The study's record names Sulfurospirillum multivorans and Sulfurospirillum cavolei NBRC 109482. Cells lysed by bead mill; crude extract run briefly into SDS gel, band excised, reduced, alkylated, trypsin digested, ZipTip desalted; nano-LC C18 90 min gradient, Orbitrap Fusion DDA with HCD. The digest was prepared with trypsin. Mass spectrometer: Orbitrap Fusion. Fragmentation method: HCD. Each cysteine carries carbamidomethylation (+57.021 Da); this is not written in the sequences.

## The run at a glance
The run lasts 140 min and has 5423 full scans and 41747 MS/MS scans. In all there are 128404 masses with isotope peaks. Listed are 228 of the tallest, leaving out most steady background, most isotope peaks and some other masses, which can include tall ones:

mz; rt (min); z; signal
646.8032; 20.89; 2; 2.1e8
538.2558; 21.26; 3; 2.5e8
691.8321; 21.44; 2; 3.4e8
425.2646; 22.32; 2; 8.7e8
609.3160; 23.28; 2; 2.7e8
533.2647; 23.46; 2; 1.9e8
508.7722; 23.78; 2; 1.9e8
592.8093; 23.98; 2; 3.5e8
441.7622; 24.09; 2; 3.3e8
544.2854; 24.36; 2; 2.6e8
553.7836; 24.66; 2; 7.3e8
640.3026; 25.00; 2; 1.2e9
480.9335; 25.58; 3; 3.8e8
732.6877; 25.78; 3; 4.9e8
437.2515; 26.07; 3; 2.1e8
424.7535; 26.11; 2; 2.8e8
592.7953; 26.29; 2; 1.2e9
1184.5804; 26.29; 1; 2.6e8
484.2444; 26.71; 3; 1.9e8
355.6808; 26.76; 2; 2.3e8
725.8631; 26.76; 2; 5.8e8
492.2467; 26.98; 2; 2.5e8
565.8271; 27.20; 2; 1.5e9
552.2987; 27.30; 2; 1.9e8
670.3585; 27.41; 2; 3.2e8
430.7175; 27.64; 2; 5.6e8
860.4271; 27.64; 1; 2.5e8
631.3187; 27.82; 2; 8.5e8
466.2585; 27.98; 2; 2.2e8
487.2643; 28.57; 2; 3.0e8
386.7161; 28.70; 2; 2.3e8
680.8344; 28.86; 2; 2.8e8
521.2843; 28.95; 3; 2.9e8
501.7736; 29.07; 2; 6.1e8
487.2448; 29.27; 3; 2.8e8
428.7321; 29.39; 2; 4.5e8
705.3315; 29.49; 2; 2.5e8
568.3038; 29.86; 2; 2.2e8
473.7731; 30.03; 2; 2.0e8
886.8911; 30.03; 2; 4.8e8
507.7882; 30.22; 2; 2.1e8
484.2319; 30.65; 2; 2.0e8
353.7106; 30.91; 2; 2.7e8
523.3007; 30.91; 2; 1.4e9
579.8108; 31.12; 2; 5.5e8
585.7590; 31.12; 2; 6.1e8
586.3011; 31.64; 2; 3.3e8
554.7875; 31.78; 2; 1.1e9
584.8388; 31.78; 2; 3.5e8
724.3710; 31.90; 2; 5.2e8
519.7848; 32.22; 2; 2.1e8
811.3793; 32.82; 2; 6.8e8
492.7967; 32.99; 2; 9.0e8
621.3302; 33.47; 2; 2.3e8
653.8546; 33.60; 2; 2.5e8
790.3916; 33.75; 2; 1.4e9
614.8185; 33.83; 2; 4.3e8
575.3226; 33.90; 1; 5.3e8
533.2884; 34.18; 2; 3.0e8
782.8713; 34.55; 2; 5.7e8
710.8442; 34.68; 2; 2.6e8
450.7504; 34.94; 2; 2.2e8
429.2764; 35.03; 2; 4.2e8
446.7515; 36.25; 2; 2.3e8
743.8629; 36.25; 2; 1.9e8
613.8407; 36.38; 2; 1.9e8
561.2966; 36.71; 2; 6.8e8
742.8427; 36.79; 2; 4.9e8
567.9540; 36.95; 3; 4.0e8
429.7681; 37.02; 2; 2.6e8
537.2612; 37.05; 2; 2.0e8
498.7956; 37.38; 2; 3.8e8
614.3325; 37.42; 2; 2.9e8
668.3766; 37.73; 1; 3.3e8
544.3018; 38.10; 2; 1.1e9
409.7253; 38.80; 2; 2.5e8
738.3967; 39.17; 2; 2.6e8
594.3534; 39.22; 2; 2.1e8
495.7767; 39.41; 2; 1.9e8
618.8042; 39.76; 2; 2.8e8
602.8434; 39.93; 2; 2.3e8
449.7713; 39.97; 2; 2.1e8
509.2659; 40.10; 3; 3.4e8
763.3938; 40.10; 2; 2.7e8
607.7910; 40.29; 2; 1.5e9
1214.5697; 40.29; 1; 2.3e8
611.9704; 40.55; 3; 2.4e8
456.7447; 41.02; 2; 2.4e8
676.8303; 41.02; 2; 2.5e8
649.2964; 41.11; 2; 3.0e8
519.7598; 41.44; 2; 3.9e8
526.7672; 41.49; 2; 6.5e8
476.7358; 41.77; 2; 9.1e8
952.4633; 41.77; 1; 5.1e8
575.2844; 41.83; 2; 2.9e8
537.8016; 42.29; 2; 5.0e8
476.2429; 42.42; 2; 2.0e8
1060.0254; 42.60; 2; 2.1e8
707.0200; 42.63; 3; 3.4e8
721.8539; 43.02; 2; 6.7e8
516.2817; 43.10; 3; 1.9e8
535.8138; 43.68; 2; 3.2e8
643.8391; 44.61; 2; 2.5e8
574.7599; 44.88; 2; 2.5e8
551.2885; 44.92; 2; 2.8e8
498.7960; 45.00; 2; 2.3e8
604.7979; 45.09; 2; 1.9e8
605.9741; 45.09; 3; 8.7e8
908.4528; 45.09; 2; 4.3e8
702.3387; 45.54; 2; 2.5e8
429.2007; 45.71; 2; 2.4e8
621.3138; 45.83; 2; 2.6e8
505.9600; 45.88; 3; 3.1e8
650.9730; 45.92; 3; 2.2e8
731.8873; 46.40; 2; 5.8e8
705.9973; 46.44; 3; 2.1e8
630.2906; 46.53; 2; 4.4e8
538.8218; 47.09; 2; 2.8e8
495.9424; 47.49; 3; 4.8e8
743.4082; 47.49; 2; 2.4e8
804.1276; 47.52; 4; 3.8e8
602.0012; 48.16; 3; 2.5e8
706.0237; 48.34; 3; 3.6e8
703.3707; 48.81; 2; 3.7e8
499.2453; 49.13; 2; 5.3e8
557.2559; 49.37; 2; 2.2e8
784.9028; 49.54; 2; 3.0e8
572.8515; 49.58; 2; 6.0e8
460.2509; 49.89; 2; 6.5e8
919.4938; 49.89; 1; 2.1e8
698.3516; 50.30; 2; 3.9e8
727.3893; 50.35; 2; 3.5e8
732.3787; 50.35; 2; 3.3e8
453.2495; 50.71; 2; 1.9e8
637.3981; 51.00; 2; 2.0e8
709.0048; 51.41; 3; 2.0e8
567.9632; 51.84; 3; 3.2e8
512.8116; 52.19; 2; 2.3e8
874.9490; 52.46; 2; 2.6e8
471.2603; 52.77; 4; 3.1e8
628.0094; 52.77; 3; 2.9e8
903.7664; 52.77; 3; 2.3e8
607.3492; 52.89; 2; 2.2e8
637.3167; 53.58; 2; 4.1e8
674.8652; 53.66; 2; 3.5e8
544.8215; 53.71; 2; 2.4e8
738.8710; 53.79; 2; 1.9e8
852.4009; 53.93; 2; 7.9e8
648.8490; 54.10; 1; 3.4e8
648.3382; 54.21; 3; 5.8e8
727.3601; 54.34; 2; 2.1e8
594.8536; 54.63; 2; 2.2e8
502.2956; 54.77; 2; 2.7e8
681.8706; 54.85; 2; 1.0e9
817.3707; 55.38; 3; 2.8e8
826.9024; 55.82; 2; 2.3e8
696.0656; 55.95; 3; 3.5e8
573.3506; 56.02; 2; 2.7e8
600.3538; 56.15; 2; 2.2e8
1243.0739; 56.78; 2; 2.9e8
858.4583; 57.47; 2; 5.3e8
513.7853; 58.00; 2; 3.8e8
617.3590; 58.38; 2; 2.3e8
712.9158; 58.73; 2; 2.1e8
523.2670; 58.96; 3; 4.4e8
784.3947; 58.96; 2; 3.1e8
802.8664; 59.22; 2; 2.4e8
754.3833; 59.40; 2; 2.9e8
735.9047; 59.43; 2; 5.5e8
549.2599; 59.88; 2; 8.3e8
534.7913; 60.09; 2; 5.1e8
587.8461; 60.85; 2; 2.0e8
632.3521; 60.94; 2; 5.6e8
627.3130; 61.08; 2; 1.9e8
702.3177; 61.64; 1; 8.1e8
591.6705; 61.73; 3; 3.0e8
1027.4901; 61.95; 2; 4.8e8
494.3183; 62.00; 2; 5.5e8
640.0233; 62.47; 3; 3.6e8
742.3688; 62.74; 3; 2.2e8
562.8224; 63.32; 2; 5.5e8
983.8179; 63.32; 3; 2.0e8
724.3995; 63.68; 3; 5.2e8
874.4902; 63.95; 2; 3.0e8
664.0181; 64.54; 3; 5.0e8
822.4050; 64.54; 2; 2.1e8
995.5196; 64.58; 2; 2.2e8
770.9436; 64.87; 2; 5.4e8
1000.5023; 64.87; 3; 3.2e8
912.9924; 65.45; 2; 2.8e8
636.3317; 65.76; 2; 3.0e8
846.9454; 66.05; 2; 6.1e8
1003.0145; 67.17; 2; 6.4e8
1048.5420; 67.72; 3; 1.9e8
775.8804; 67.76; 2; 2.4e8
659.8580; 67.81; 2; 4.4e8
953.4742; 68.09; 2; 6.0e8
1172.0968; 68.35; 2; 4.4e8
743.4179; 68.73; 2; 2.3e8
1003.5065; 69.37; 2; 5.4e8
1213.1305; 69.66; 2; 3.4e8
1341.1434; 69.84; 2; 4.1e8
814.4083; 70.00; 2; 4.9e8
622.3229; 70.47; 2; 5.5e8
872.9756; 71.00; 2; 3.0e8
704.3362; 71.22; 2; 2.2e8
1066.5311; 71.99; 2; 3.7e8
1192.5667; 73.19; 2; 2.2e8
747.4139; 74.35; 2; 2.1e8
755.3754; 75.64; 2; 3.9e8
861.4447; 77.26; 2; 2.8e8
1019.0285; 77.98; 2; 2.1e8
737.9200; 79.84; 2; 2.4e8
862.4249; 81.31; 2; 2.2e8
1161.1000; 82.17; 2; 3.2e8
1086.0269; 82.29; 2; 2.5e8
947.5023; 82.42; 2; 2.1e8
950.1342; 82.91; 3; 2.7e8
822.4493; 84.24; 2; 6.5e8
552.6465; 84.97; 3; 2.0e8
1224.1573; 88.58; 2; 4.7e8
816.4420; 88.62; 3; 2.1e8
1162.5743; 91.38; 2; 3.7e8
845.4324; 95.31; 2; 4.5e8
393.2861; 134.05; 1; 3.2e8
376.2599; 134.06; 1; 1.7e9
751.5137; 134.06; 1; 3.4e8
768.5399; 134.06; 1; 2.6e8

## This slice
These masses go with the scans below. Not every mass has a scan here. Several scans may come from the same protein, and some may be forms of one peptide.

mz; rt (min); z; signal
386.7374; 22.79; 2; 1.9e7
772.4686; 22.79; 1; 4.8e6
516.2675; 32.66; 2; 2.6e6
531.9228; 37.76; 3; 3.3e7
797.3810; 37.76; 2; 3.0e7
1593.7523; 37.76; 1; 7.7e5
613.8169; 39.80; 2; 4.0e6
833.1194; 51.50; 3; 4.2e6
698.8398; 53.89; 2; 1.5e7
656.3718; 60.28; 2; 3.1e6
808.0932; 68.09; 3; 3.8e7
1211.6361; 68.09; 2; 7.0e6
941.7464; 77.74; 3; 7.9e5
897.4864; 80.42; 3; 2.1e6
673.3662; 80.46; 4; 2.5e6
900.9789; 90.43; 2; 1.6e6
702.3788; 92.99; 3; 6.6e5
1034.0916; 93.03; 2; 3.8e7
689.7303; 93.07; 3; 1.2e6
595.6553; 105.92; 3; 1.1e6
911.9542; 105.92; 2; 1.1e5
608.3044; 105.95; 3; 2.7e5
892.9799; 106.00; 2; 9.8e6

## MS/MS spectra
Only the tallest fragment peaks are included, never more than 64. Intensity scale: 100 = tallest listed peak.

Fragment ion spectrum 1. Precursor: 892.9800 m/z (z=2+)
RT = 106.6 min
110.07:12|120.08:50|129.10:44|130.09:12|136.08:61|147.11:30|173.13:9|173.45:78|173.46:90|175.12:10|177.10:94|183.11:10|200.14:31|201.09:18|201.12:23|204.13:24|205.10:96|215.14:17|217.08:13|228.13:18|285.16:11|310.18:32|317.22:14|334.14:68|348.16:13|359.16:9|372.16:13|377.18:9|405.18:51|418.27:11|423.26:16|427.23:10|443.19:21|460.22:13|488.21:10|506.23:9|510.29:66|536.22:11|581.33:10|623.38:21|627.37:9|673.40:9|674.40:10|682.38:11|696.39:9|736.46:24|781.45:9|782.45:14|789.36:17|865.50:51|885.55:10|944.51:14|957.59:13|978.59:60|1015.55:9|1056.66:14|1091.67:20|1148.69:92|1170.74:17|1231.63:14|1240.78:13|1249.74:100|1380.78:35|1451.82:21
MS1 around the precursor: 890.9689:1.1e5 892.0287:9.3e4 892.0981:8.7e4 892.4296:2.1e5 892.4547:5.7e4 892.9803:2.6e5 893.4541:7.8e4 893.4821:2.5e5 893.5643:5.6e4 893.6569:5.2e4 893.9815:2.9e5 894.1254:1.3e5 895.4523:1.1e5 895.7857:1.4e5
Proposed sequence: GFEAMTGLIELISLYK (confidence 99%)
Protein: 6,7-dimethyl-8-ribityllumazine synthase (ribH2, A0AA86AND2)
Fragment annotation: 147.11 -> y1, 310.18 -> y2, 423.26 -> y3, 510.29 -> y4, 623.38 -> y5, 736.46 -> y6, 865.50 -> y7, 978.59 -> y8, 1091.67 -> y9, 1148.69 -> y10, 1249.74 -> y11, 1380.78 -> y12, 1451.82 -> y13, 205.10 -> b2, 334.14 -> b3, 405.18 -> b4, 536.22 -> b5, 129.10 -> y1-H2O, 130.09 -> y1-NH3, 682.38 -> y12-NH3++, 789.36 -> b8-H2O, 177.10 -> a2, 377.18 -> a4, 173.13 -> internal-IS-CO, 183.11 -> internal-IS-H2O, 201.09 -> internal-EA, 201.12 -> internal-IS, 348.16 -> internal-FEA, 120.08 -> imm(F), 136.08 -> imm(Y)

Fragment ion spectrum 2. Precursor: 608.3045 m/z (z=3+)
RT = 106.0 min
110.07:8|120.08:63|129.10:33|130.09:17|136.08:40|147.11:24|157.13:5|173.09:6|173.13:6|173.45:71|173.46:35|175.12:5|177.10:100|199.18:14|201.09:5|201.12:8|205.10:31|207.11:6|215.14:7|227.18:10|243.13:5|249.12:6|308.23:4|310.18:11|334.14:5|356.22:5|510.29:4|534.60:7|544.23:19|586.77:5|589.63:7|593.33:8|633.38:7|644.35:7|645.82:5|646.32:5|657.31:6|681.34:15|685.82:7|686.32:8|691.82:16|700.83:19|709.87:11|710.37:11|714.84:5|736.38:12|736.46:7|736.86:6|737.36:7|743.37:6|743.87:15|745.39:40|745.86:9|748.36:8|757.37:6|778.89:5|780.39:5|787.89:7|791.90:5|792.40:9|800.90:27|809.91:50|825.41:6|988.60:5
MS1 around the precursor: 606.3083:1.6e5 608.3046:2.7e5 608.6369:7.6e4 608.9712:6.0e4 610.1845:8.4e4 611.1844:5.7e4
Relative to scan 1, the neutral mass is about 37.95 Da heavier. Shared peaks include that scan's b2, b3, y1, y2, y4 and y6.
Proposed sequence: GFEAMTGLIELISLYK + a calcium ion in place of two protons (+37.947 Da) (site open) (confidence 90%)
Protein: 6,7-dimethyl-8-ribityllumazine synthase (ribH2, A0AA86AND2)
Fragment annotation: 147.11 -> y1, 310.18 -> y2, 510.29 -> y4, 736.46 -> y6, 644.35 -> y11++, 709.87 -> y12++, 745.39 -> y13++, 809.91 -> y14++, 205.10 -> b2, 334.14 -> b3, 129.10 -> y1-H2O, 130.09 -> y1-NH3, 736.38 -> y13-H2O++, 800.90 -> y14-H2O++, 177.10 -> a2, 173.09 -> internal-EA-CO, 173.13 -> internal-IS-CO, 199.18 -> internal-LI-CO, 201.09 -> internal-EA, 201.12 -> internal-IS, 227.18 -> internal-LI, 120.08 -> imm(F), 136.08 -> imm(Y), 710.37 -> y12++ isotope

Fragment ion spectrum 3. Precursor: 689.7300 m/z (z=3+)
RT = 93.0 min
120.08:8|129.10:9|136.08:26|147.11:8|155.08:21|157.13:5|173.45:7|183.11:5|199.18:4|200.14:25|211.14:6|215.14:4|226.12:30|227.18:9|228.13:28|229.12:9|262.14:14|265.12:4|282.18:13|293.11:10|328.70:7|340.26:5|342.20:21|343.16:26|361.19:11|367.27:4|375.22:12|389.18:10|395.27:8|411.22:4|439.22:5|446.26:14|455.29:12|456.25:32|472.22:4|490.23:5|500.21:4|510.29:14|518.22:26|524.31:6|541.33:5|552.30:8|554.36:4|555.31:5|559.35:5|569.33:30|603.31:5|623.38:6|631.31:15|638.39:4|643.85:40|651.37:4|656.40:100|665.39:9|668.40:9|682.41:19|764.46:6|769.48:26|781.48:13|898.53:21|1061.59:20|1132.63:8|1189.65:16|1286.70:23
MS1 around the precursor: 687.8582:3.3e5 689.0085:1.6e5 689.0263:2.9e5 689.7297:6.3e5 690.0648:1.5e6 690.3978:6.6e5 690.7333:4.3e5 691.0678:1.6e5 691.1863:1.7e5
Proposed sequence: NLDLILVPGAYEIPLALDK (confidence 99%)
Protein: 6,7-dimethyl-8-ribityllumazine synthase (ribH2, A0AA86AND2)
Fragment annotation: 147.11 -> y1, 262.14 -> y2, 375.22 -> y3, 446.26 -> y4, 559.35 -> y5, 656.40 -> y6, 328.70 -> y6++, 769.48 -> y7, 898.53 -> y8, 1061.59 -> y9, 1132.63 -> y10, 1189.65 -> y11, 1286.70 -> y12, 643.85 -> y12++, 228.13 -> b2, 343.16 -> b3, 456.25 -> b4, 569.33 -> b5, 682.41 -> b6, 781.48 -> b7, 129.10 -> y1-H2O, 541.33 -> y5-H2O, 638.39 -> y6-H2O, 439.22 -> b4-NH3, 552.30 -> b5-NH3, 665.39 -> b6-NH3, 764.46 -> b7-NH3, 200.14 -> a2, 155.08 -> internal-PG, 199.18 -> internal-LI-CO, 211.14 -> internal-IP, 226.12 -> internal-PGA, 227.18 -> internal-LI, 229.12 -> internal-LD, 265.12 -> internal-YE-CO, 282.18 -> internal-PLA, 293.11 -> internal-YE, 340.26 -> internal-LIL, 342.20 -> internal-LDL, 389.18 -> internal-PGAY, 395.27 -> internal-IPLA, 455.29 -> internal-LDLI, 510.29 -> internal-PLALD, 518.22 -> internal-PGAYE, 631.31 -> internal-PGAYEI, 136.08 -> imm(Y)

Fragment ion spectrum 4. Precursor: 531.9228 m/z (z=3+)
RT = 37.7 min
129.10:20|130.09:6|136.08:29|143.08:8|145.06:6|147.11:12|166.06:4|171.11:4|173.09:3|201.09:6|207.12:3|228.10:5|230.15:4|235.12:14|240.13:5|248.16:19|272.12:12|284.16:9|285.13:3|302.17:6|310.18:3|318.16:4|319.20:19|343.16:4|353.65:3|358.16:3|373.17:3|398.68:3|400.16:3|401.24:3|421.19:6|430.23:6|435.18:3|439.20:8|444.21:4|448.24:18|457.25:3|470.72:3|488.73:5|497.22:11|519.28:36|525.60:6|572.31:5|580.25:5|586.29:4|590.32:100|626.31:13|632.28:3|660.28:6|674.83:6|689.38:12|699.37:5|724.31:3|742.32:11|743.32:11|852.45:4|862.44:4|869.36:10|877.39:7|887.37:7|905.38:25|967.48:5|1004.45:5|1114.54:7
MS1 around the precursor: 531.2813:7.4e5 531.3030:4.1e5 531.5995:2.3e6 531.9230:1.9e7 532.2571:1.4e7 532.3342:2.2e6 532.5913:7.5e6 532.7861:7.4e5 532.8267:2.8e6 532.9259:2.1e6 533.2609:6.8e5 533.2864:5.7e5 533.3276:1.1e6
Proposed sequence: GSTPHFDYVAAEATK (confidence 99%)
Protein: 6,7-dimethyl-8-ribityllumazine synthase (ribH2, A0AA86AND2)
Fragment annotation: 147.11 -> y1, 248.16 -> y2, 319.20 -> y3, 448.24 -> y4, 519.28 -> y5, 590.32 -> y6, 689.38 -> y7, 852.45 -> y8, 967.48 -> y9, 1114.54 -> y10, 626.31 -> y11++, 674.83 -> y12++, 145.06 -> b2, 343.16 -> b4, 742.32 -> b7, 905.38 -> b8, 1004.45 -> b9, 129.10 -> y1-H2O, 130.09 -> y1-NH3, 230.15 -> y2-H2O, 302.17 -> y3-NH3, 430.23 -> y4-H2O, 572.31 -> y6-H2O, 228.10 -> b3-H2O, 724.31 -> b7-H2O, 887.37 -> b8-H2O, 877.39 -> a8, 143.08 -> internal-AA, 171.11 -> internal-VA, 173.09 -> internal-AT, 201.09 -> internal-AE, 207.12 -> internal-PH-CO, 235.12 -> internal-PH, 272.12 -> internal-AAE, 285.13 -> internal-HF, 373.17 -> internal-AEAT, 400.16 -> internal-HFD, 497.22 -> internal-PHFD, 660.28 -> internal-PHFDY, 136.08 -> imm(Y)

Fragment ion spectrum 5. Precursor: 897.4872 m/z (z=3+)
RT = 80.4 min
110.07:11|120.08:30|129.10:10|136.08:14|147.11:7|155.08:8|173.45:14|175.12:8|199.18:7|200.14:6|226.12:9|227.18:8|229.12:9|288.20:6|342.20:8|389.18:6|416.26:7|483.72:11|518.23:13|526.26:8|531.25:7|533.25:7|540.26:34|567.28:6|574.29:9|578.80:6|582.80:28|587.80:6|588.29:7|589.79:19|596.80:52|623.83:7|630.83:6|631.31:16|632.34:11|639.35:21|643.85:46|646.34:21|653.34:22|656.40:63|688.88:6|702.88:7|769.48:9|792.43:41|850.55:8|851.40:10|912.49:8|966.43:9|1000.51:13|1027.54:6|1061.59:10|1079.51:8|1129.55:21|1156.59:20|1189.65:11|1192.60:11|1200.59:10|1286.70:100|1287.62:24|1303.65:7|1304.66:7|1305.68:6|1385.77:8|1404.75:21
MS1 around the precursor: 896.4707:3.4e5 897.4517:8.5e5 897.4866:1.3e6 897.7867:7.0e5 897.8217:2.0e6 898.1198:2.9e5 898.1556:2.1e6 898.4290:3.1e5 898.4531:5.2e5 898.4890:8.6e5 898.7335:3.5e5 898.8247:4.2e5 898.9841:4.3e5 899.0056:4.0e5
Compared with scan 3, this peptide measures about 623.27 Da heavier. Shared peaks include scan 3's y1, y6, y7, y9, y11, y12 and y12++. Moved by the same mass: scan 3's b2 to 851.40 (b8 here), b3 to 966.43 (b9 here), b4 to 1079.51 (b10 here), b5 to 1192.60 (b11 here), b6 to 1305.68 (b12 here).
Proposed sequence: HGGDEKNLDLILVPGAYEIPLALDK (confidence 90%)
Protein: 6,7-dimethyl-8-ribityllumazine synthase (ribH2, A0AA86AND2)
Fragment annotation: 147.11 -> y1, 656.40 -> y6, 769.48 -> y7, 1061.59 -> y9, 1189.65 -> y11, 1286.70 -> y12, 643.85 -> y12++, 1385.77 -> y13, 851.40 -> b8, 966.43 -> b9, 483.72 -> b9++, 1079.51 -> b10, 540.26 -> b10++, 1192.60 -> b11, 596.80 -> b11++, 1305.68 -> b12, 653.34 -> b12++, 1404.75 -> b13, 702.88 -> b13++, 129.10 -> y1-H2O, 531.25 -> b10-H2O++, 587.80 -> b11-H2O++, 588.29 -> b11-NH3++, 155.08 -> internal-PG, 199.18 -> internal-LI-CO, 226.12 -> internal-PGA, 227.18 -> internal-LI, 229.12 -> internal-LD, 342.20 -> internal-LDL, 389.18 -> internal-PGAY, 518.23 -> internal-PGAYE, 631.31 -> internal-PGAYEI, 110.07 -> imm(H), 136.08 -> imm(Y)

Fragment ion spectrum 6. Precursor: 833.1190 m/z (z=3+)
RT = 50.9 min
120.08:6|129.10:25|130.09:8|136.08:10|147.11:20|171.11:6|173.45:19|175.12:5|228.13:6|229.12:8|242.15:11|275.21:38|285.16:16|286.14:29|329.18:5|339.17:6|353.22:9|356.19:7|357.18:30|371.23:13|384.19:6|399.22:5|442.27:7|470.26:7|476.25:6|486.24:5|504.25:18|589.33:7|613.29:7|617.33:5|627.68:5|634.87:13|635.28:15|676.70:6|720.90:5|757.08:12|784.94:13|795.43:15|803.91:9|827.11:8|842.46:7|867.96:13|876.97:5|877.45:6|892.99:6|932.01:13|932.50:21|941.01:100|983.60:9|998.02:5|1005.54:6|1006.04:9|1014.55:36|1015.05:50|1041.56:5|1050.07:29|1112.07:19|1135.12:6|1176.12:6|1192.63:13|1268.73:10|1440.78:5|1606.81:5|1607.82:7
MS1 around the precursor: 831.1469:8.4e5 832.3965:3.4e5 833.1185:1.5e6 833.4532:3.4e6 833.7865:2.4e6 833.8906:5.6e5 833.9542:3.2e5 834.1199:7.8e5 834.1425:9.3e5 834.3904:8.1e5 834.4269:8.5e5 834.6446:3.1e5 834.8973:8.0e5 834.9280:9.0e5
Proposed sequence: unidentified

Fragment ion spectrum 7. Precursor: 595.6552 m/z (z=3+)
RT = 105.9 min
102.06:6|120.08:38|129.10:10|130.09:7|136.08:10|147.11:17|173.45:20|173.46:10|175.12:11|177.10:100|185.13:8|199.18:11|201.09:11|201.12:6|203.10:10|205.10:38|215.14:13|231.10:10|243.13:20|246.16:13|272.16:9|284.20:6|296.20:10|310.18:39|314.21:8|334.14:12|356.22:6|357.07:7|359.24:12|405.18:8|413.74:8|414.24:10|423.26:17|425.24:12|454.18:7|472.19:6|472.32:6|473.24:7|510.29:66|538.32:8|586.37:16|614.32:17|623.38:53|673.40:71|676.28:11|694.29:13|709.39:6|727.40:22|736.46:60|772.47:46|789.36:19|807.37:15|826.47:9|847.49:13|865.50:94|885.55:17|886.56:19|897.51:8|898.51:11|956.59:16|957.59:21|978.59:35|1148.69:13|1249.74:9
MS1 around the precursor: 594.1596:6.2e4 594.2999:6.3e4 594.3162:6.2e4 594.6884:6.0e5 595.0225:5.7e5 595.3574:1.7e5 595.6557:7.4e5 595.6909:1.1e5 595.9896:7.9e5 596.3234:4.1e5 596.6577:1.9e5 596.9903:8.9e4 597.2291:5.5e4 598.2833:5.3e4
The same neutral mass as scan 1, in a different charge state. Recurring here: that scan's y3, y4, y5, y6, y7, y8, y10 and y11.
Proposed sequence: GFEAMTGLIELISLYK (confidence 99%)
Protein: 6,7-dimethyl-8-ribityllumazine synthase (ribH2, A0AA86AND2)
Fragment annotation: 147.11 -> y1, 310.18 -> y2, 423.26 -> y3, 510.29 -> y4, 623.38 -> y5, 736.46 -> y6, 865.50 -> y7, 978.59 -> y8, 1148.69 -> y10, 1249.74 -> y11, 205.10 -> b2, 334.14 -> b3, 405.18 -> b4, 694.29 -> b7, 807.37 -> b8, 129.10 -> y1-H2O, 130.09 -> y1-NH3, 847.49 -> y7-H2O, 676.28 -> b7-H2O, 789.36 -> b8-H2O, 177.10 -> a2, 201.09 -> internal-EA, 201.12 -> internal-IS, 215.14 -> internal-IE-CO, 243.13 -> internal-IE, 272.16 -> internal-TGL, 284.20 -> internal-GLI, 296.20 -> internal-LIS-H2O, 314.21 -> internal-LIS, 356.22 -> internal-LIE, 102.06 -> imm(E), 120.08 -> imm(F), 136.08 -> imm(Y)
Probable second peptide in the scan: TEQALALVALVSNILAR (3+, m/z 594.69): 175.12 -> y1, 231.10 -> b2, 246.16 -> y2, 359.24 -> y3, 472.32 -> y4, 586.37 -> y5, 614.32 -> b6, 673.40 -> y6, 727.40 -> b7, 772.47 -> y7, 826.47 -> b8, 885.55 -> y8, 897.51 -> b9, 956.59 -> y9

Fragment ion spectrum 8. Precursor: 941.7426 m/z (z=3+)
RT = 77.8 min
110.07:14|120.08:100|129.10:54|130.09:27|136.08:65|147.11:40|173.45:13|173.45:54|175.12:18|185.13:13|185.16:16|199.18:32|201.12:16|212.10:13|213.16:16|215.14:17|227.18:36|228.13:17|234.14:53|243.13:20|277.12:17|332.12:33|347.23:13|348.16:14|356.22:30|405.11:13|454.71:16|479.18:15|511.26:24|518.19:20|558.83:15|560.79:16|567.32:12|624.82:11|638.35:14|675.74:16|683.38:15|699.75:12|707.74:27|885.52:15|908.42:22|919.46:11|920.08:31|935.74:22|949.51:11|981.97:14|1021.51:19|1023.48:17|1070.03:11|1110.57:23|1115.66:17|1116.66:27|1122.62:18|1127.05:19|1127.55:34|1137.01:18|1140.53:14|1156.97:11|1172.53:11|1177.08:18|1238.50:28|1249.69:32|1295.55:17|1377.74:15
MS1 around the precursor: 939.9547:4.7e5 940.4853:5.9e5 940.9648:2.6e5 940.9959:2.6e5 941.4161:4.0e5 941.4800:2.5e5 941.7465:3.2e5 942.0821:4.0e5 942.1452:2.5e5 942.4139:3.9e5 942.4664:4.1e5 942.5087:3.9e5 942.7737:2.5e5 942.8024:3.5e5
Proposed sequence: unknown
Part of the spectrum fits: NAHDSVGGVALVQVVGAPIGLGEPIYYK (3+, m/z 941.84): 147.11 -> y1, 683.38 -> y5, 908.42 -> b10, 1021.51 -> b11, 1249.69 -> y11, 1377.74 -> y13

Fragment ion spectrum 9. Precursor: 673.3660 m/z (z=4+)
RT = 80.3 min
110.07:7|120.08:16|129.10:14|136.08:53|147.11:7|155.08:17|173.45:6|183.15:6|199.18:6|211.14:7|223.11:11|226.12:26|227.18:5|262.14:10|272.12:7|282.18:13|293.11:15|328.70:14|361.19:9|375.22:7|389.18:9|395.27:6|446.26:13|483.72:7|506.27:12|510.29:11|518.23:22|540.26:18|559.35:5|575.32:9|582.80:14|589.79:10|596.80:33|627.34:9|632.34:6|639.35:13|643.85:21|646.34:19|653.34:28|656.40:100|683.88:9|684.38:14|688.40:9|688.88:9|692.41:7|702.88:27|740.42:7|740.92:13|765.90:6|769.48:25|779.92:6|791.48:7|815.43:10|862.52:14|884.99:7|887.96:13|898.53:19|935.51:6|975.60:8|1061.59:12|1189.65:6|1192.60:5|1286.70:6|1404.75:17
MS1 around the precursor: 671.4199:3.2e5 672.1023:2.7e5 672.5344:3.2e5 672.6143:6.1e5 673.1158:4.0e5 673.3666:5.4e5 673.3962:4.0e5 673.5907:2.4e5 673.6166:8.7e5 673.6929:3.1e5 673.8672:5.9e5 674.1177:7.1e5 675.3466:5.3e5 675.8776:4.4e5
Same neutral mass as scan 5, at another charge and at about the same time. Shared peaks include scan 5's b13++, y1, y6, y7, y9, y11, y12 and y12++.
Proposed sequence: HGGDEKNLDLILVPGAYEIPLALDK (confidence 99%)
Protein: 6,7-dimethyl-8-ribityllumazine synthase (ribH2, A0AA86AND2)
Fragment annotation: 147.11 -> y1, 262.14 -> y2, 375.22 -> y3, 446.26 -> y4, 559.35 -> y5, 656.40 -> y6, 328.70 -> y6++, 769.48 -> y7, 898.53 -> y8, 1061.59 -> y9, 1189.65 -> y11, 1286.70 -> y12, 643.85 -> y12++, 483.72 -> b9++, 540.26 -> b10++, 1192.60 -> b11, 596.80 -> b11++, 653.34 -> b12++, 1404.75 -> b13, 702.88 -> b13++, 779.92 -> b15++, 815.43 -> b16++, 129.10 -> y1-H2O, 684.38 -> y13-H2O++, 740.92 -> y14-H2O++, 887.96 -> b17-H2O++, 155.08 -> internal-PG, 183.15 -> internal-IP-CO, 199.18 -> internal-LI-CO, 211.14 -> internal-IP, 226.12 -> internal-PGA, 227.18 -> internal-LI, 282.18 -> internal-PLA, 293.11 -> internal-YE, 389.18 -> internal-PGAY, 395.27 -> internal-IPLA, 510.29 -> internal-PLALD, 518.23 -> internal-PGAYE, 110.07 -> imm(H), 136.08 -> imm(Y)

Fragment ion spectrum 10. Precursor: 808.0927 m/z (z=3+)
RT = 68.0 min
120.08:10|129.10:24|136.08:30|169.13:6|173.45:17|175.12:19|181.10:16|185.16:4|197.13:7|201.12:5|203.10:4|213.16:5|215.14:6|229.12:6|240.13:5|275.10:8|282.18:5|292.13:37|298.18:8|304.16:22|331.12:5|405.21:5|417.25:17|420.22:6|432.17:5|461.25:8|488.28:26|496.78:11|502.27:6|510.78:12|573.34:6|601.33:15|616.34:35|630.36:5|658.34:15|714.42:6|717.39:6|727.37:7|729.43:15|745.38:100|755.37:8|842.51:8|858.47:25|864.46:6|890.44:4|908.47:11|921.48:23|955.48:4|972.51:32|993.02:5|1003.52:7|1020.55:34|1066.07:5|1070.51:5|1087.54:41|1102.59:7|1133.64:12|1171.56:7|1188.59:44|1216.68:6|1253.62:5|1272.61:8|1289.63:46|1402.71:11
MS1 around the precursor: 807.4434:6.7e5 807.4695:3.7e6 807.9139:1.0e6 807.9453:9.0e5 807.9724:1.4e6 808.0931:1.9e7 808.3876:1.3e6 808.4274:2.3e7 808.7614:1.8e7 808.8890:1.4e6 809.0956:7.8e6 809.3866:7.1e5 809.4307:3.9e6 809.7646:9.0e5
Proposed sequence: YQKPVTFGVLTTDNIEQAIER (confidence 99%)
Protein: 6,7-dimethyl-8-ribityllumazine synthase (ribH2, A0AA86AND2)
Fragment annotation: 175.12 -> y1, 304.16 -> y2, 417.25 -> y3, 488.28 -> y4, 745.38 -> y6, 858.47 -> y7, 972.51 -> y8, 1087.54 -> y9, 1188.59 -> y10, 1289.63 -> y11, 1402.71 -> y12, 1066.07 -> y19++, 292.13 -> b2, 420.22 -> b3, 616.34 -> b5, 717.39 -> b6, 864.46 -> b7, 921.48 -> b8, 461.25 -> b8++, 1020.55 -> b9, 510.78 -> b9++, 1133.64 -> b10, 1003.52 -> b18++, 727.37 -> y6-H2O, 955.48 -> y8-NH3, 1070.51 -> y9-NH3, 1171.56 -> y10-NH3, 1272.61 -> y11-NH3, 993.02 -> y18-H2O++, 275.10 -> b2-NH3, 502.27 -> b9-NH3++, 1216.68 -> b11-H2O, 169.13 -> internal-PV-CO, 185.16 -> internal-VL-CO, 197.13 -> internal-PV, 201.12 -> internal-VT, 203.10 -> internal-TT, 213.16 -> internal-VL, 215.14 -> internal-LT, 298.18 -> internal-PVT, 331.12 -> internal-TDN, 405.21 -> internal-VTFG, 432.17 -> internal-TTDN, 601.33 -> internal-PVTFGV, 120.08 -> imm(F), 136.08 -> imm(Y)

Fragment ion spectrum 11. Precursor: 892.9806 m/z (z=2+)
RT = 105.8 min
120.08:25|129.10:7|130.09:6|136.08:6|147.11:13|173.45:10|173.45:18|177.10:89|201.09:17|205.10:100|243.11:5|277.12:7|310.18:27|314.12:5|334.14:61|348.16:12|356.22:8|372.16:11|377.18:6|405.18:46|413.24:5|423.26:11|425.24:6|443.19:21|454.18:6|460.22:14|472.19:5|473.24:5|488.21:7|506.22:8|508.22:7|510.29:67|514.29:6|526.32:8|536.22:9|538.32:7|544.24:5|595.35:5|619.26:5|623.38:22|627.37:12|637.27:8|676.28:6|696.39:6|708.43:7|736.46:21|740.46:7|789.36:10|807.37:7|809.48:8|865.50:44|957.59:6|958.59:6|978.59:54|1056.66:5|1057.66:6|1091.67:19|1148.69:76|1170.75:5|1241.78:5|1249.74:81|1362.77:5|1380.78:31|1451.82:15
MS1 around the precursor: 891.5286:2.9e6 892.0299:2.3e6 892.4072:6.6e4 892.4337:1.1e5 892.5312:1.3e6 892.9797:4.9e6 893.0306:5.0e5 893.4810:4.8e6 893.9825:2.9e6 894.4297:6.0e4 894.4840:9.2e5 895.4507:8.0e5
Same precursor as scan 1. Recurring here: scan 1's y6, y7, y8, y9, y10, y11, y12 and y13.
Proposed sequence: GFEAMTGLIELISLYK (confidence 99%)
Protein: 6,7-dimethyl-8-ribityllumazine synthase (ribH2, A0AA86AND2)
Fragment annotation: 147.11 -> y1, 310.18 -> y2, 423.26 -> y3, 510.29 -> y4, 623.38 -> y5, 736.46 -> y6, 865.50 -> y7, 978.59 -> y8, 1091.67 -> y9, 1148.69 -> y10, 1249.74 -> y11, 1380.78 -> y12, 1451.82 -> y13, 205.10 -> b2, 334.14 -> b3, 405.18 -> b4, 536.22 -> b5, 637.27 -> b6, 807.37 -> b8, 129.10 -> y1-H2O, 130.09 -> y1-NH3, 1362.77 -> y12-H2O, 619.26 -> b6-H2O, 676.28 -> b7-H2O, 789.36 -> b8-H2O, 177.10 -> a2, 377.18 -> a4, 508.22 -> a5, 201.09 -> internal-EA, 277.12 -> internal-FE, 348.16 -> internal-FEA, 356.22 -> internal-LIE, 413.24 -> internal-GLIE, 120.08 -> imm(F), 136.08 -> imm(Y)

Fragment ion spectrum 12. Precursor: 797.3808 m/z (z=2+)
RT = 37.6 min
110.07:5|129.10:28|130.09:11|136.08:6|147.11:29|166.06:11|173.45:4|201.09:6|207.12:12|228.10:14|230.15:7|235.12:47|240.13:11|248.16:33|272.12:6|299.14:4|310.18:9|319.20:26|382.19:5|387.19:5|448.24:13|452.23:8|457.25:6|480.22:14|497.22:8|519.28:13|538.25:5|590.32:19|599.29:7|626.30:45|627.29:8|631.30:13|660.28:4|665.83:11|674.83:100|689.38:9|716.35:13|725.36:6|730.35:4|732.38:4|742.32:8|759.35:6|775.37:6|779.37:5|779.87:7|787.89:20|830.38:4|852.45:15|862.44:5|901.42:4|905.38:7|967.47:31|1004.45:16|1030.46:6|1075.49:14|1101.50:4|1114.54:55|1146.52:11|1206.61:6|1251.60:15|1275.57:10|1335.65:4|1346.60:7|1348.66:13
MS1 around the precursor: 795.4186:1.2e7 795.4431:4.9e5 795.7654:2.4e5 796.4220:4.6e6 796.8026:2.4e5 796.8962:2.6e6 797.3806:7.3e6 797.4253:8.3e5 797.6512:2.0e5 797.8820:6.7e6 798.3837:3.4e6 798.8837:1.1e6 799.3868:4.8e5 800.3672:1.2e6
Same neutral mass as scan 4, at another charge and at about the same time. Recurring here: scan 4's y5, y6, y7, y8, y9, y10, y11++ and y12++.
Proposed sequence: GSTPHFDYVAAEATK (confidence 99%)
Protein: 6,7-dimethyl-8-ribityllumazine synthase (ribH2, A0AA86AND2)
Fragment annotation: 147.11 -> y1, 248.16 -> y2, 319.20 -> y3, 448.24 -> y4, 519.28 -> y5, 590.32 -> y6, 689.38 -> y7, 852.45 -> y8, 967.47 -> y9, 1114.54 -> y10, 1251.60 -> y11, 626.30 -> y11++, 1348.66 -> y12, 674.83 -> y12++, 725.36 -> y13++, 480.22 -> b5, 627.29 -> b6, 742.32 -> b7, 905.38 -> b8, 1004.45 -> b9, 1075.49 -> b10, 538.25 -> b10++, 1146.52 -> b11, 1275.57 -> b12, 1346.60 -> b13, 129.10 -> y1-H2O, 130.09 -> y1-NH3, 230.15 -> y2-H2O, 665.83 -> y12-H2O++, 716.35 -> y13-H2O++, 228.10 -> b3-H2O, 452.23 -> a5, 599.29 -> a6, 201.09 -> internal-AE, 207.12 -> internal-PH-CO, 235.12 -> internal-PH, 272.12 -> internal-AAE, 382.19 -> internal-PHF, 497.22 -> internal-PHFD, 660.28 -> internal-PHFDY, 759.35 -> internal-PHFDYV, 110.07 -> imm(H), 136.08 -> imm(Y)
Probable second peptide in the scan: EKESEKYLEFYK (2+, m/z 796.90): 310.18 -> y2, 387.19 -> b3, 457.25 -> y3, 862.44 -> y6, 1206.61 -> y9, 1335.65 -> y10

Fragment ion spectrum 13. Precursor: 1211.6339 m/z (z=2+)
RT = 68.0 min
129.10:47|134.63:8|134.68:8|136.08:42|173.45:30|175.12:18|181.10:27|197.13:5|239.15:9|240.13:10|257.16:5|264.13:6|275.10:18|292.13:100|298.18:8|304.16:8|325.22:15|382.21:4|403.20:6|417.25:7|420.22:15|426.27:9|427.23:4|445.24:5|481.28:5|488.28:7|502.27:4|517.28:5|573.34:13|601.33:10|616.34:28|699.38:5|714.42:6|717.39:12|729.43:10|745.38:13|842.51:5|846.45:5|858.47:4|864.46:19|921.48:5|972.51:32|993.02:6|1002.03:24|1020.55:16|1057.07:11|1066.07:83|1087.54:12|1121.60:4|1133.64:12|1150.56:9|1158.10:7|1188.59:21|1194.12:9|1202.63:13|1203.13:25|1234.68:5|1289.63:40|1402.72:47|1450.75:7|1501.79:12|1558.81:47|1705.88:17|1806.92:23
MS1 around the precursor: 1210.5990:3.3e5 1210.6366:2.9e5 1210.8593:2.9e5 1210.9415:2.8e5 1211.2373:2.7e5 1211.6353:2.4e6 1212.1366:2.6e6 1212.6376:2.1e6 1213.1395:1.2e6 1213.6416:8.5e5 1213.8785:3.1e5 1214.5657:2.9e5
Same neutral mass as scan 10, at another charge and at about the same time. Shared peaks include scan 10's y6, y7, y8, y9, y10, y11, y12 and y19++.
Proposed sequence: YQKPVTFGVLTTDNIEQAIER (confidence 99%)
Protein: 6,7-dimethyl-8-ribityllumazine synthase (ribH2, A0AA86AND2)
Fragment annotation: 175.12 -> y1, 304.16 -> y2, 417.25 -> y3, 488.28 -> y4, 745.38 -> y6, 858.47 -> y7, 972.51 -> y8, 1087.54 -> y9, 1188.59 -> y10, 1289.63 -> y11, 1402.72 -> y12, 1501.79 -> y13, 1558.81 -> y14, 1705.88 -> y15, 1002.03 -> y18++, 1066.07 -> y19++, 292.13 -> b2, 420.22 -> b3, 517.28 -> b4, 616.34 -> b5, 717.39 -> b6, 864.46 -> b7, 921.48 -> b8, 1020.55 -> b9, 1133.64 -> b10, 1234.68 -> b11, 1450.75 -> b13, 1806.92 -> b16, 993.02 -> y18-H2O++, 1057.07 -> y19-H2O++, 1121.60 -> y20-NH3++, 275.10 -> b2-NH3, 403.20 -> b3-NH3, 699.38 -> b6-H2O, 846.45 -> b7-H2O, 264.13 -> a2, 1202.63 -> parent-H2O++, 1203.13 -> parent-NH3++, 197.13 -> internal-PV, 257.16 -> internal-QK, 298.18 -> internal-PVT, 325.22 -> internal-KPV, 426.27 -> internal-KPVT, 445.24 -> internal-PVTF, 502.27 -> internal-PVTFG, 601.33 -> internal-PVTFGV, 136.08 -> imm(Y)

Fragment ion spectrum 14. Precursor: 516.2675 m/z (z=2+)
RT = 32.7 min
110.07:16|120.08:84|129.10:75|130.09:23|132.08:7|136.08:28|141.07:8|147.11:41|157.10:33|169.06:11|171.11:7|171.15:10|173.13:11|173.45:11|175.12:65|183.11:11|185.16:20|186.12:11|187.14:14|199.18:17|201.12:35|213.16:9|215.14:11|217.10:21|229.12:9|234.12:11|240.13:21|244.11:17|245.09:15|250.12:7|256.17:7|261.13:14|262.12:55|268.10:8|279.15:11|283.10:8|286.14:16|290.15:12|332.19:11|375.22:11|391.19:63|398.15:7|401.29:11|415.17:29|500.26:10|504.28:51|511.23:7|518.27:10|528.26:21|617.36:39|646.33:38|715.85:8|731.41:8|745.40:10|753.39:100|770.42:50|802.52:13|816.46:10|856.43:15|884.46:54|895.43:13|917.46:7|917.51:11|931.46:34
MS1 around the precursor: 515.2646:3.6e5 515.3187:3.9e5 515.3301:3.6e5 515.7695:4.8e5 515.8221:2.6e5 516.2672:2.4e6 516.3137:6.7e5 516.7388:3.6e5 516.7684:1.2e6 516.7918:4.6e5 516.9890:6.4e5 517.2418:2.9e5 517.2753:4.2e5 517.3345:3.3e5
Proposed sequence: FNH(+15.99)IITDR (confidence 90%)
Protein: 6,7-dimethyl-8-ribityllumazine synthase (ribH2, A0AA86AND2)
Fragment annotation: 175.12 -> y1, 290.15 -> y2, 391.19 -> y3, 504.28 -> y4, 617.36 -> y5, 770.42 -> y6, 884.46 -> y7, 262.12 -> b2, 415.17 -> b3, 528.26 -> b4, 753.39 -> y6-NH3, 244.11 -> b2-H2O, 245.09 -> b2-NH3, 398.15 -> b3-NH3, 511.23 -> b4-NH3, 234.12 -> a2, 500.26 -> a4, 187.14 -> internal-IT-CO, 215.14 -> internal-IT, 268.10 -> internal-NH(+15.99), 110.07 -> imm(H), 120.08 -> imm(F)

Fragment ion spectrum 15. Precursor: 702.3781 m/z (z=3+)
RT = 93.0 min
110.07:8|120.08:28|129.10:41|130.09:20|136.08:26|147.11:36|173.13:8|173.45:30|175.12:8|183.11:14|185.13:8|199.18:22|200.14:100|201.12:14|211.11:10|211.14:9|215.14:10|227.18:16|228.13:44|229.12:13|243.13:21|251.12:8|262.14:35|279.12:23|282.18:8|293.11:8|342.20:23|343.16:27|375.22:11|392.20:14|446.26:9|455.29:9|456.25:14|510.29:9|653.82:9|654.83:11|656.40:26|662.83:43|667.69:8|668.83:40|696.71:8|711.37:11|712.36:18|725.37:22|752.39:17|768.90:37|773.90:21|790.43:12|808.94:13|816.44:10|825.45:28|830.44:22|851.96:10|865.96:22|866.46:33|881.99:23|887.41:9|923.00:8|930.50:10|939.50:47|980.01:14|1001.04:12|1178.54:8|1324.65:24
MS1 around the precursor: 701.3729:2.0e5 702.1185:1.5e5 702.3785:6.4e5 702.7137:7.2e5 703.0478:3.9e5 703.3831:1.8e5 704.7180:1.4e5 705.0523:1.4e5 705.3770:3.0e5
Relative to scan 3, this peptide measures about 37.94 Da heavier. The peaks in common include scan 3's b2, b3, b4, y1, y2, y3, y4 and y6. Moved by the same mass, divided by the ion's charge: scan 3's y12 to 1324.65, y12++ to 662.83.
Proposed sequence: NLDLILVPGAYEIPLALDK plus a calcium ion in place of two protons (+37.947 Da), site not determined (confidence 90%)
Protein: 6,7-dimethyl-8-ribityllumazine synthase (ribH2, A0AA86AND2)
Fragment annotation: 147.11 -> y1, 262.14 -> y2, 375.22 -> y3, 446.26 -> y4, 656.40 -> y6, 1324.65 -> y12, 662.83 -> y12++, 712.36 -> y13++, 768.90 -> y14++, 825.45 -> y15++, 881.99 -> y16++, 939.50 -> y17++, 228.13 -> b2, 343.16 -> b3, 456.25 -> b4, 129.10 -> y1-H2O, 130.09 -> y1-NH3, 653.82 -> y12-H2O++, 816.44 -> y15-H2O++, 930.50 -> y17-H2O++, 211.11 -> b2-NH3, 200.14 -> a2, 696.71 -> parent-NH3+++, 185.13 -> internal-LA, 199.18 -> internal-LI-CO, 201.12 -> internal-LD-CO, 211.14 -> internal-IP, 227.18 -> internal-LI, 229.12 -> internal-LD, 282.18 -> internal-PLA, 342.20 -> internal-LDL, 455.29 -> internal-LDLI, 510.29 -> internal-PLALD, 136.08 -> imm(Y)

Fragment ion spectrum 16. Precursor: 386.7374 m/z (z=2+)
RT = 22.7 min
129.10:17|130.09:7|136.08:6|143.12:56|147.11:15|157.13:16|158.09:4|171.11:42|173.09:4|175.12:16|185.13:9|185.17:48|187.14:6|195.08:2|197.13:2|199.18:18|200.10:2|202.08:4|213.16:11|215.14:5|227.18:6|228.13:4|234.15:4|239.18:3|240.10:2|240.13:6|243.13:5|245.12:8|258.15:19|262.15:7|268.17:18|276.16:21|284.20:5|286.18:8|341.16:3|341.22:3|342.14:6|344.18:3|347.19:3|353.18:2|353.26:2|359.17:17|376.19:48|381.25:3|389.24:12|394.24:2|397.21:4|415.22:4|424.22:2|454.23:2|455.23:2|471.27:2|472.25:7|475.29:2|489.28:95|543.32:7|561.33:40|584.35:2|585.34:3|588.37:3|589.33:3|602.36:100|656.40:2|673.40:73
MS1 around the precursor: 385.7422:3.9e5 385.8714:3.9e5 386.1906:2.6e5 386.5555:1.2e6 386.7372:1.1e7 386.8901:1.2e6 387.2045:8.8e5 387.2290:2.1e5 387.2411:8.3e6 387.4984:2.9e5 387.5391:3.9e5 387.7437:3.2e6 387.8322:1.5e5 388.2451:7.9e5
Proposed sequence: VAIINSR (confidence 99%)
Protein: 6,7-dimethyl-8-ribityllumazine synthase (ribH2, A0AA86AND2)
Fragment annotation: 175.12 -> y1, 262.15 -> y2, 376.19 -> y3, 489.28 -> y4, 602.36 -> y5, 673.40 -> y6, 171.11 -> b2, 284.20 -> b3, 158.09 -> y1-NH3, 245.12 -> y2-NH3, 359.17 -> y3-NH3, 471.27 -> y4-H2O, 472.25 -> y4-NH3, 584.35 -> y5-H2O, 585.34 -> y5-NH3, 143.12 -> a2, 157.13 -> internal-AI-CO, 185.13 -> internal-AI, 199.18 -> internal-II-CO, 202.08 -> internal-NS, 227.18 -> internal-II, 228.13 -> internal-IN, 341.22 -> internal-IIN

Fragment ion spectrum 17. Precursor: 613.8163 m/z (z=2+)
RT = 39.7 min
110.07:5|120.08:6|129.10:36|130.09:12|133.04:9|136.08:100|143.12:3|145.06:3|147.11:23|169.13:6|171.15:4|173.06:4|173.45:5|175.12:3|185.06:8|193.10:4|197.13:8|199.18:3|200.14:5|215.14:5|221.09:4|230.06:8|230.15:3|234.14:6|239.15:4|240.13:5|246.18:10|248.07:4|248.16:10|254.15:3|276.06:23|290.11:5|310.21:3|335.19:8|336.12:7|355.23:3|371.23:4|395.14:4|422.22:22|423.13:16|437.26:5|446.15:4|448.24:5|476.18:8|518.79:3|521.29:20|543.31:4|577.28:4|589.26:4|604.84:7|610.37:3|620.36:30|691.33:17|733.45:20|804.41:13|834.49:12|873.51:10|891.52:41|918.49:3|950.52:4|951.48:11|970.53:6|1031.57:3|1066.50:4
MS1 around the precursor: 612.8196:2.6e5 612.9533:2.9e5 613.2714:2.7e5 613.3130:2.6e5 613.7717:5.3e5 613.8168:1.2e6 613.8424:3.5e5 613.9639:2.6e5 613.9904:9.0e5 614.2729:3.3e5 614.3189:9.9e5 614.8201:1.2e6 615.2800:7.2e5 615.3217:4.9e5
Proposed sequence: none found

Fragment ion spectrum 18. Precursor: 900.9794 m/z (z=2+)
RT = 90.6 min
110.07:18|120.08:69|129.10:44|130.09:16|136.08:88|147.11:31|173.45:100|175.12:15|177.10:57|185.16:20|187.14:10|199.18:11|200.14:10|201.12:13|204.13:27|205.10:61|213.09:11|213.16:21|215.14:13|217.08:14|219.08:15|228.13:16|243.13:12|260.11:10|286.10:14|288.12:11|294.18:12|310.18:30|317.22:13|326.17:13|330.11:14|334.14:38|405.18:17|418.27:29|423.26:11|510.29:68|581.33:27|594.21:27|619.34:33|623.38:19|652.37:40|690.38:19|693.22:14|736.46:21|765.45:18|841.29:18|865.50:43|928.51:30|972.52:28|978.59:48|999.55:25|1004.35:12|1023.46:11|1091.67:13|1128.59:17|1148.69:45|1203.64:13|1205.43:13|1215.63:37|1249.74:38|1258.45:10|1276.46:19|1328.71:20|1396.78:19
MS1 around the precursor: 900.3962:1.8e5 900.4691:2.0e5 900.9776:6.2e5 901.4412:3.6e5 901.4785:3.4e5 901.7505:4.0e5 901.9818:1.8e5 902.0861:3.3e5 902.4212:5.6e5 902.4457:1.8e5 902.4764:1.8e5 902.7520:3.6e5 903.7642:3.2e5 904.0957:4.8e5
Against scan 11, this peptide measures about 16.00 Da heavier. Recurring here: scan 11's y4, y5, y6, y7, y8, y9, y10 and y11. Shifted by that mass: scan 11's y12 to 1396.78.
Proposed sequence: GFEAM(+15.99)TGLIELISLYK (confidence 99%)
Protein: 6,7-dimethyl-8-ribityllumazine synthase (ribH2, A0AA86AND2)
Fragment annotation: 147.11 -> y1, 310.18 -> y2, 423.26 -> y3, 510.29 -> y4, 623.38 -> y5, 736.46 -> y6, 865.50 -> y7, 978.59 -> y8, 1091.67 -> y9, 1148.69 -> y10, 1249.74 -> y11, 1396.78 -> y12, 205.10 -> b2, 334.14 -> b3, 405.18 -> b4, 129.10 -> y1-H2O, 130.09 -> y1-NH3, 690.38 -> y12-NH3++, 177.10 -> a2, 201.12 -> internal-IS, 215.14 -> internal-IE-CO, 219.08 -> internal-AM(+15.99), 243.13 -> internal-IE, 120.08 -> imm(F), 136.08 -> imm(Y)
Probable second peptide in the scan: QMYDGDMYGSGAVLSEAYIAYTIGK (3+, m/z 901.75): 204.13 -> y2, 260.11 -> b2, 317.22 -> y3, 418.27 -> y4, 581.33 -> y5, 652.37 -> y6, 765.45 -> y7, 841.29 -> b7, 928.51 -> y8, 999.55 -> y9, 1004.35 -> b8, 1128.59 -> y10, 1205.43 -> b11, 1215.63 -> y11, 1276.46 -> b12, 1328.71 -> y12

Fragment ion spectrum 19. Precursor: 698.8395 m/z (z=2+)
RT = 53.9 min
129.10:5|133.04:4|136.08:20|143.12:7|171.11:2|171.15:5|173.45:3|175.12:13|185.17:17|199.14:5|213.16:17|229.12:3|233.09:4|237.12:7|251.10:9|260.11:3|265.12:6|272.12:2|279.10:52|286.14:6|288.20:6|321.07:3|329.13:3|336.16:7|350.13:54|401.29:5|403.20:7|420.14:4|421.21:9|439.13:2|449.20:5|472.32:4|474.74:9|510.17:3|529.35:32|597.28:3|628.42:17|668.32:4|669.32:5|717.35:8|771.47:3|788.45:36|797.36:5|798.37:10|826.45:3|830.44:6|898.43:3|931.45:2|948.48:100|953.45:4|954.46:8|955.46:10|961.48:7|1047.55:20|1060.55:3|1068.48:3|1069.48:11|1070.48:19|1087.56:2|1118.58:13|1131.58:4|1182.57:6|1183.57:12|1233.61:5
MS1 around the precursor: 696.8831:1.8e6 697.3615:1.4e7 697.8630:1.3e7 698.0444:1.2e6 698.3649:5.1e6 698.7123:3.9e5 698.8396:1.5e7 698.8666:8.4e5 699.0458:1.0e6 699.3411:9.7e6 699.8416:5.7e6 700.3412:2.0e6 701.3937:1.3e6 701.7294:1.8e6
Proposed sequence: YDAVCCVGAIIR (confidence 99%)
Protein: 6,7-dimethyl-8-ribityllumazine synthase (ribH2, A0AA86AND2)
Fragment annotation: 175.12 -> y1, 288.20 -> y2, 401.29 -> y3, 472.32 -> y4, 529.35 -> y5, 628.42 -> y6, 788.45 -> y7, 948.48 -> y8, 474.74 -> y8++, 1047.55 -> y9, 1118.58 -> y10, 1233.61 -> y11, 279.10 -> b2, 350.13 -> b3, 449.20 -> b4, 931.45 -> y8-NH3, 251.10 -> a2, 421.21 -> a4, 143.12 -> internal-AV-CO, 171.11 -> internal-AV, 260.11 -> internal-VC, 286.14 -> internal-DAV, 321.07 -> internal-CC, 420.14 -> internal-VCC, 133.04 -> imm(C(cam)), 136.08 -> imm(Y)

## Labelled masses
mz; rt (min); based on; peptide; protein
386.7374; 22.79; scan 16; VAIINSR; ribH2
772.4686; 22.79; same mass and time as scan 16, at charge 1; VAIINSR; ribH2
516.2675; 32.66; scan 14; FNH(+15.99)IITDR; ribH2
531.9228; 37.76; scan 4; GSTPHFDYVAAEATK; ribH2
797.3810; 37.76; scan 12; GSTPHFDYVAAEATK; ribH2
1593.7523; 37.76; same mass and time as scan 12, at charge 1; GSTPHFDYVAAEATK; ribH2
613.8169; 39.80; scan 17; not assigned; -
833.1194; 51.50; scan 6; not assigned; -
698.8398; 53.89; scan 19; YDAVCCVGAIIR; ribH2
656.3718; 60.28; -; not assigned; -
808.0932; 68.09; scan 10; YQKPVTFGVLTTDNIEQAIER; ribH2
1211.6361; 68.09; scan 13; YQKPVTFGVLTTDNIEQAIER; ribH2
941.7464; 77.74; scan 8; not assigned; -
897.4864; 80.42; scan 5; HGGDEKNLDLILVPGAYEIPLALDK; ribH2
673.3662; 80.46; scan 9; HGGDEKNLDLILVPGAYEIPLALDK; ribH2
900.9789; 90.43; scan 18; GFEAM(+15.99)TGLIELISLYK; ribH2
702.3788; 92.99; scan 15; NLDLILVPGAYEIPLALDK with a calcium ion in place of two protons (+37.947 Da) (unlocalised); ribH2
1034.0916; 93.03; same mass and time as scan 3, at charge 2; NLDLILVPGAYEIPLALDK; ribH2
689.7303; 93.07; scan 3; NLDLILVPGAYEIPLALDK; ribH2
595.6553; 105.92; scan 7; GFEAMTGLIELISLYK; ribH2
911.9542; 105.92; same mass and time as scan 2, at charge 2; GFEAMTGLIELISLYK with a calcium ion in place of two protons (+37.947 Da); the site is not settled; ribH2
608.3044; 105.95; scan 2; GFEAMTGLIELISLYK + a calcium ion in place of two protons (+37.947 Da) (site open); ribH2
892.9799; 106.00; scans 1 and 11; GFEAMTGLIELISLYK; ribH2

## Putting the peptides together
- Scans 1, 2, 3, 4, 5, 7, 9, 10, 11, 12, 13, 14, 15, 16, 18 and 19: 8 peptides of 6,7-dimethyl-8-ribityllumazine synthase (ribH2, A0AA86AND2). These scans cover residues 16-30, 42-66, 73-99, 108-128 and 137-152 of its 154 residues.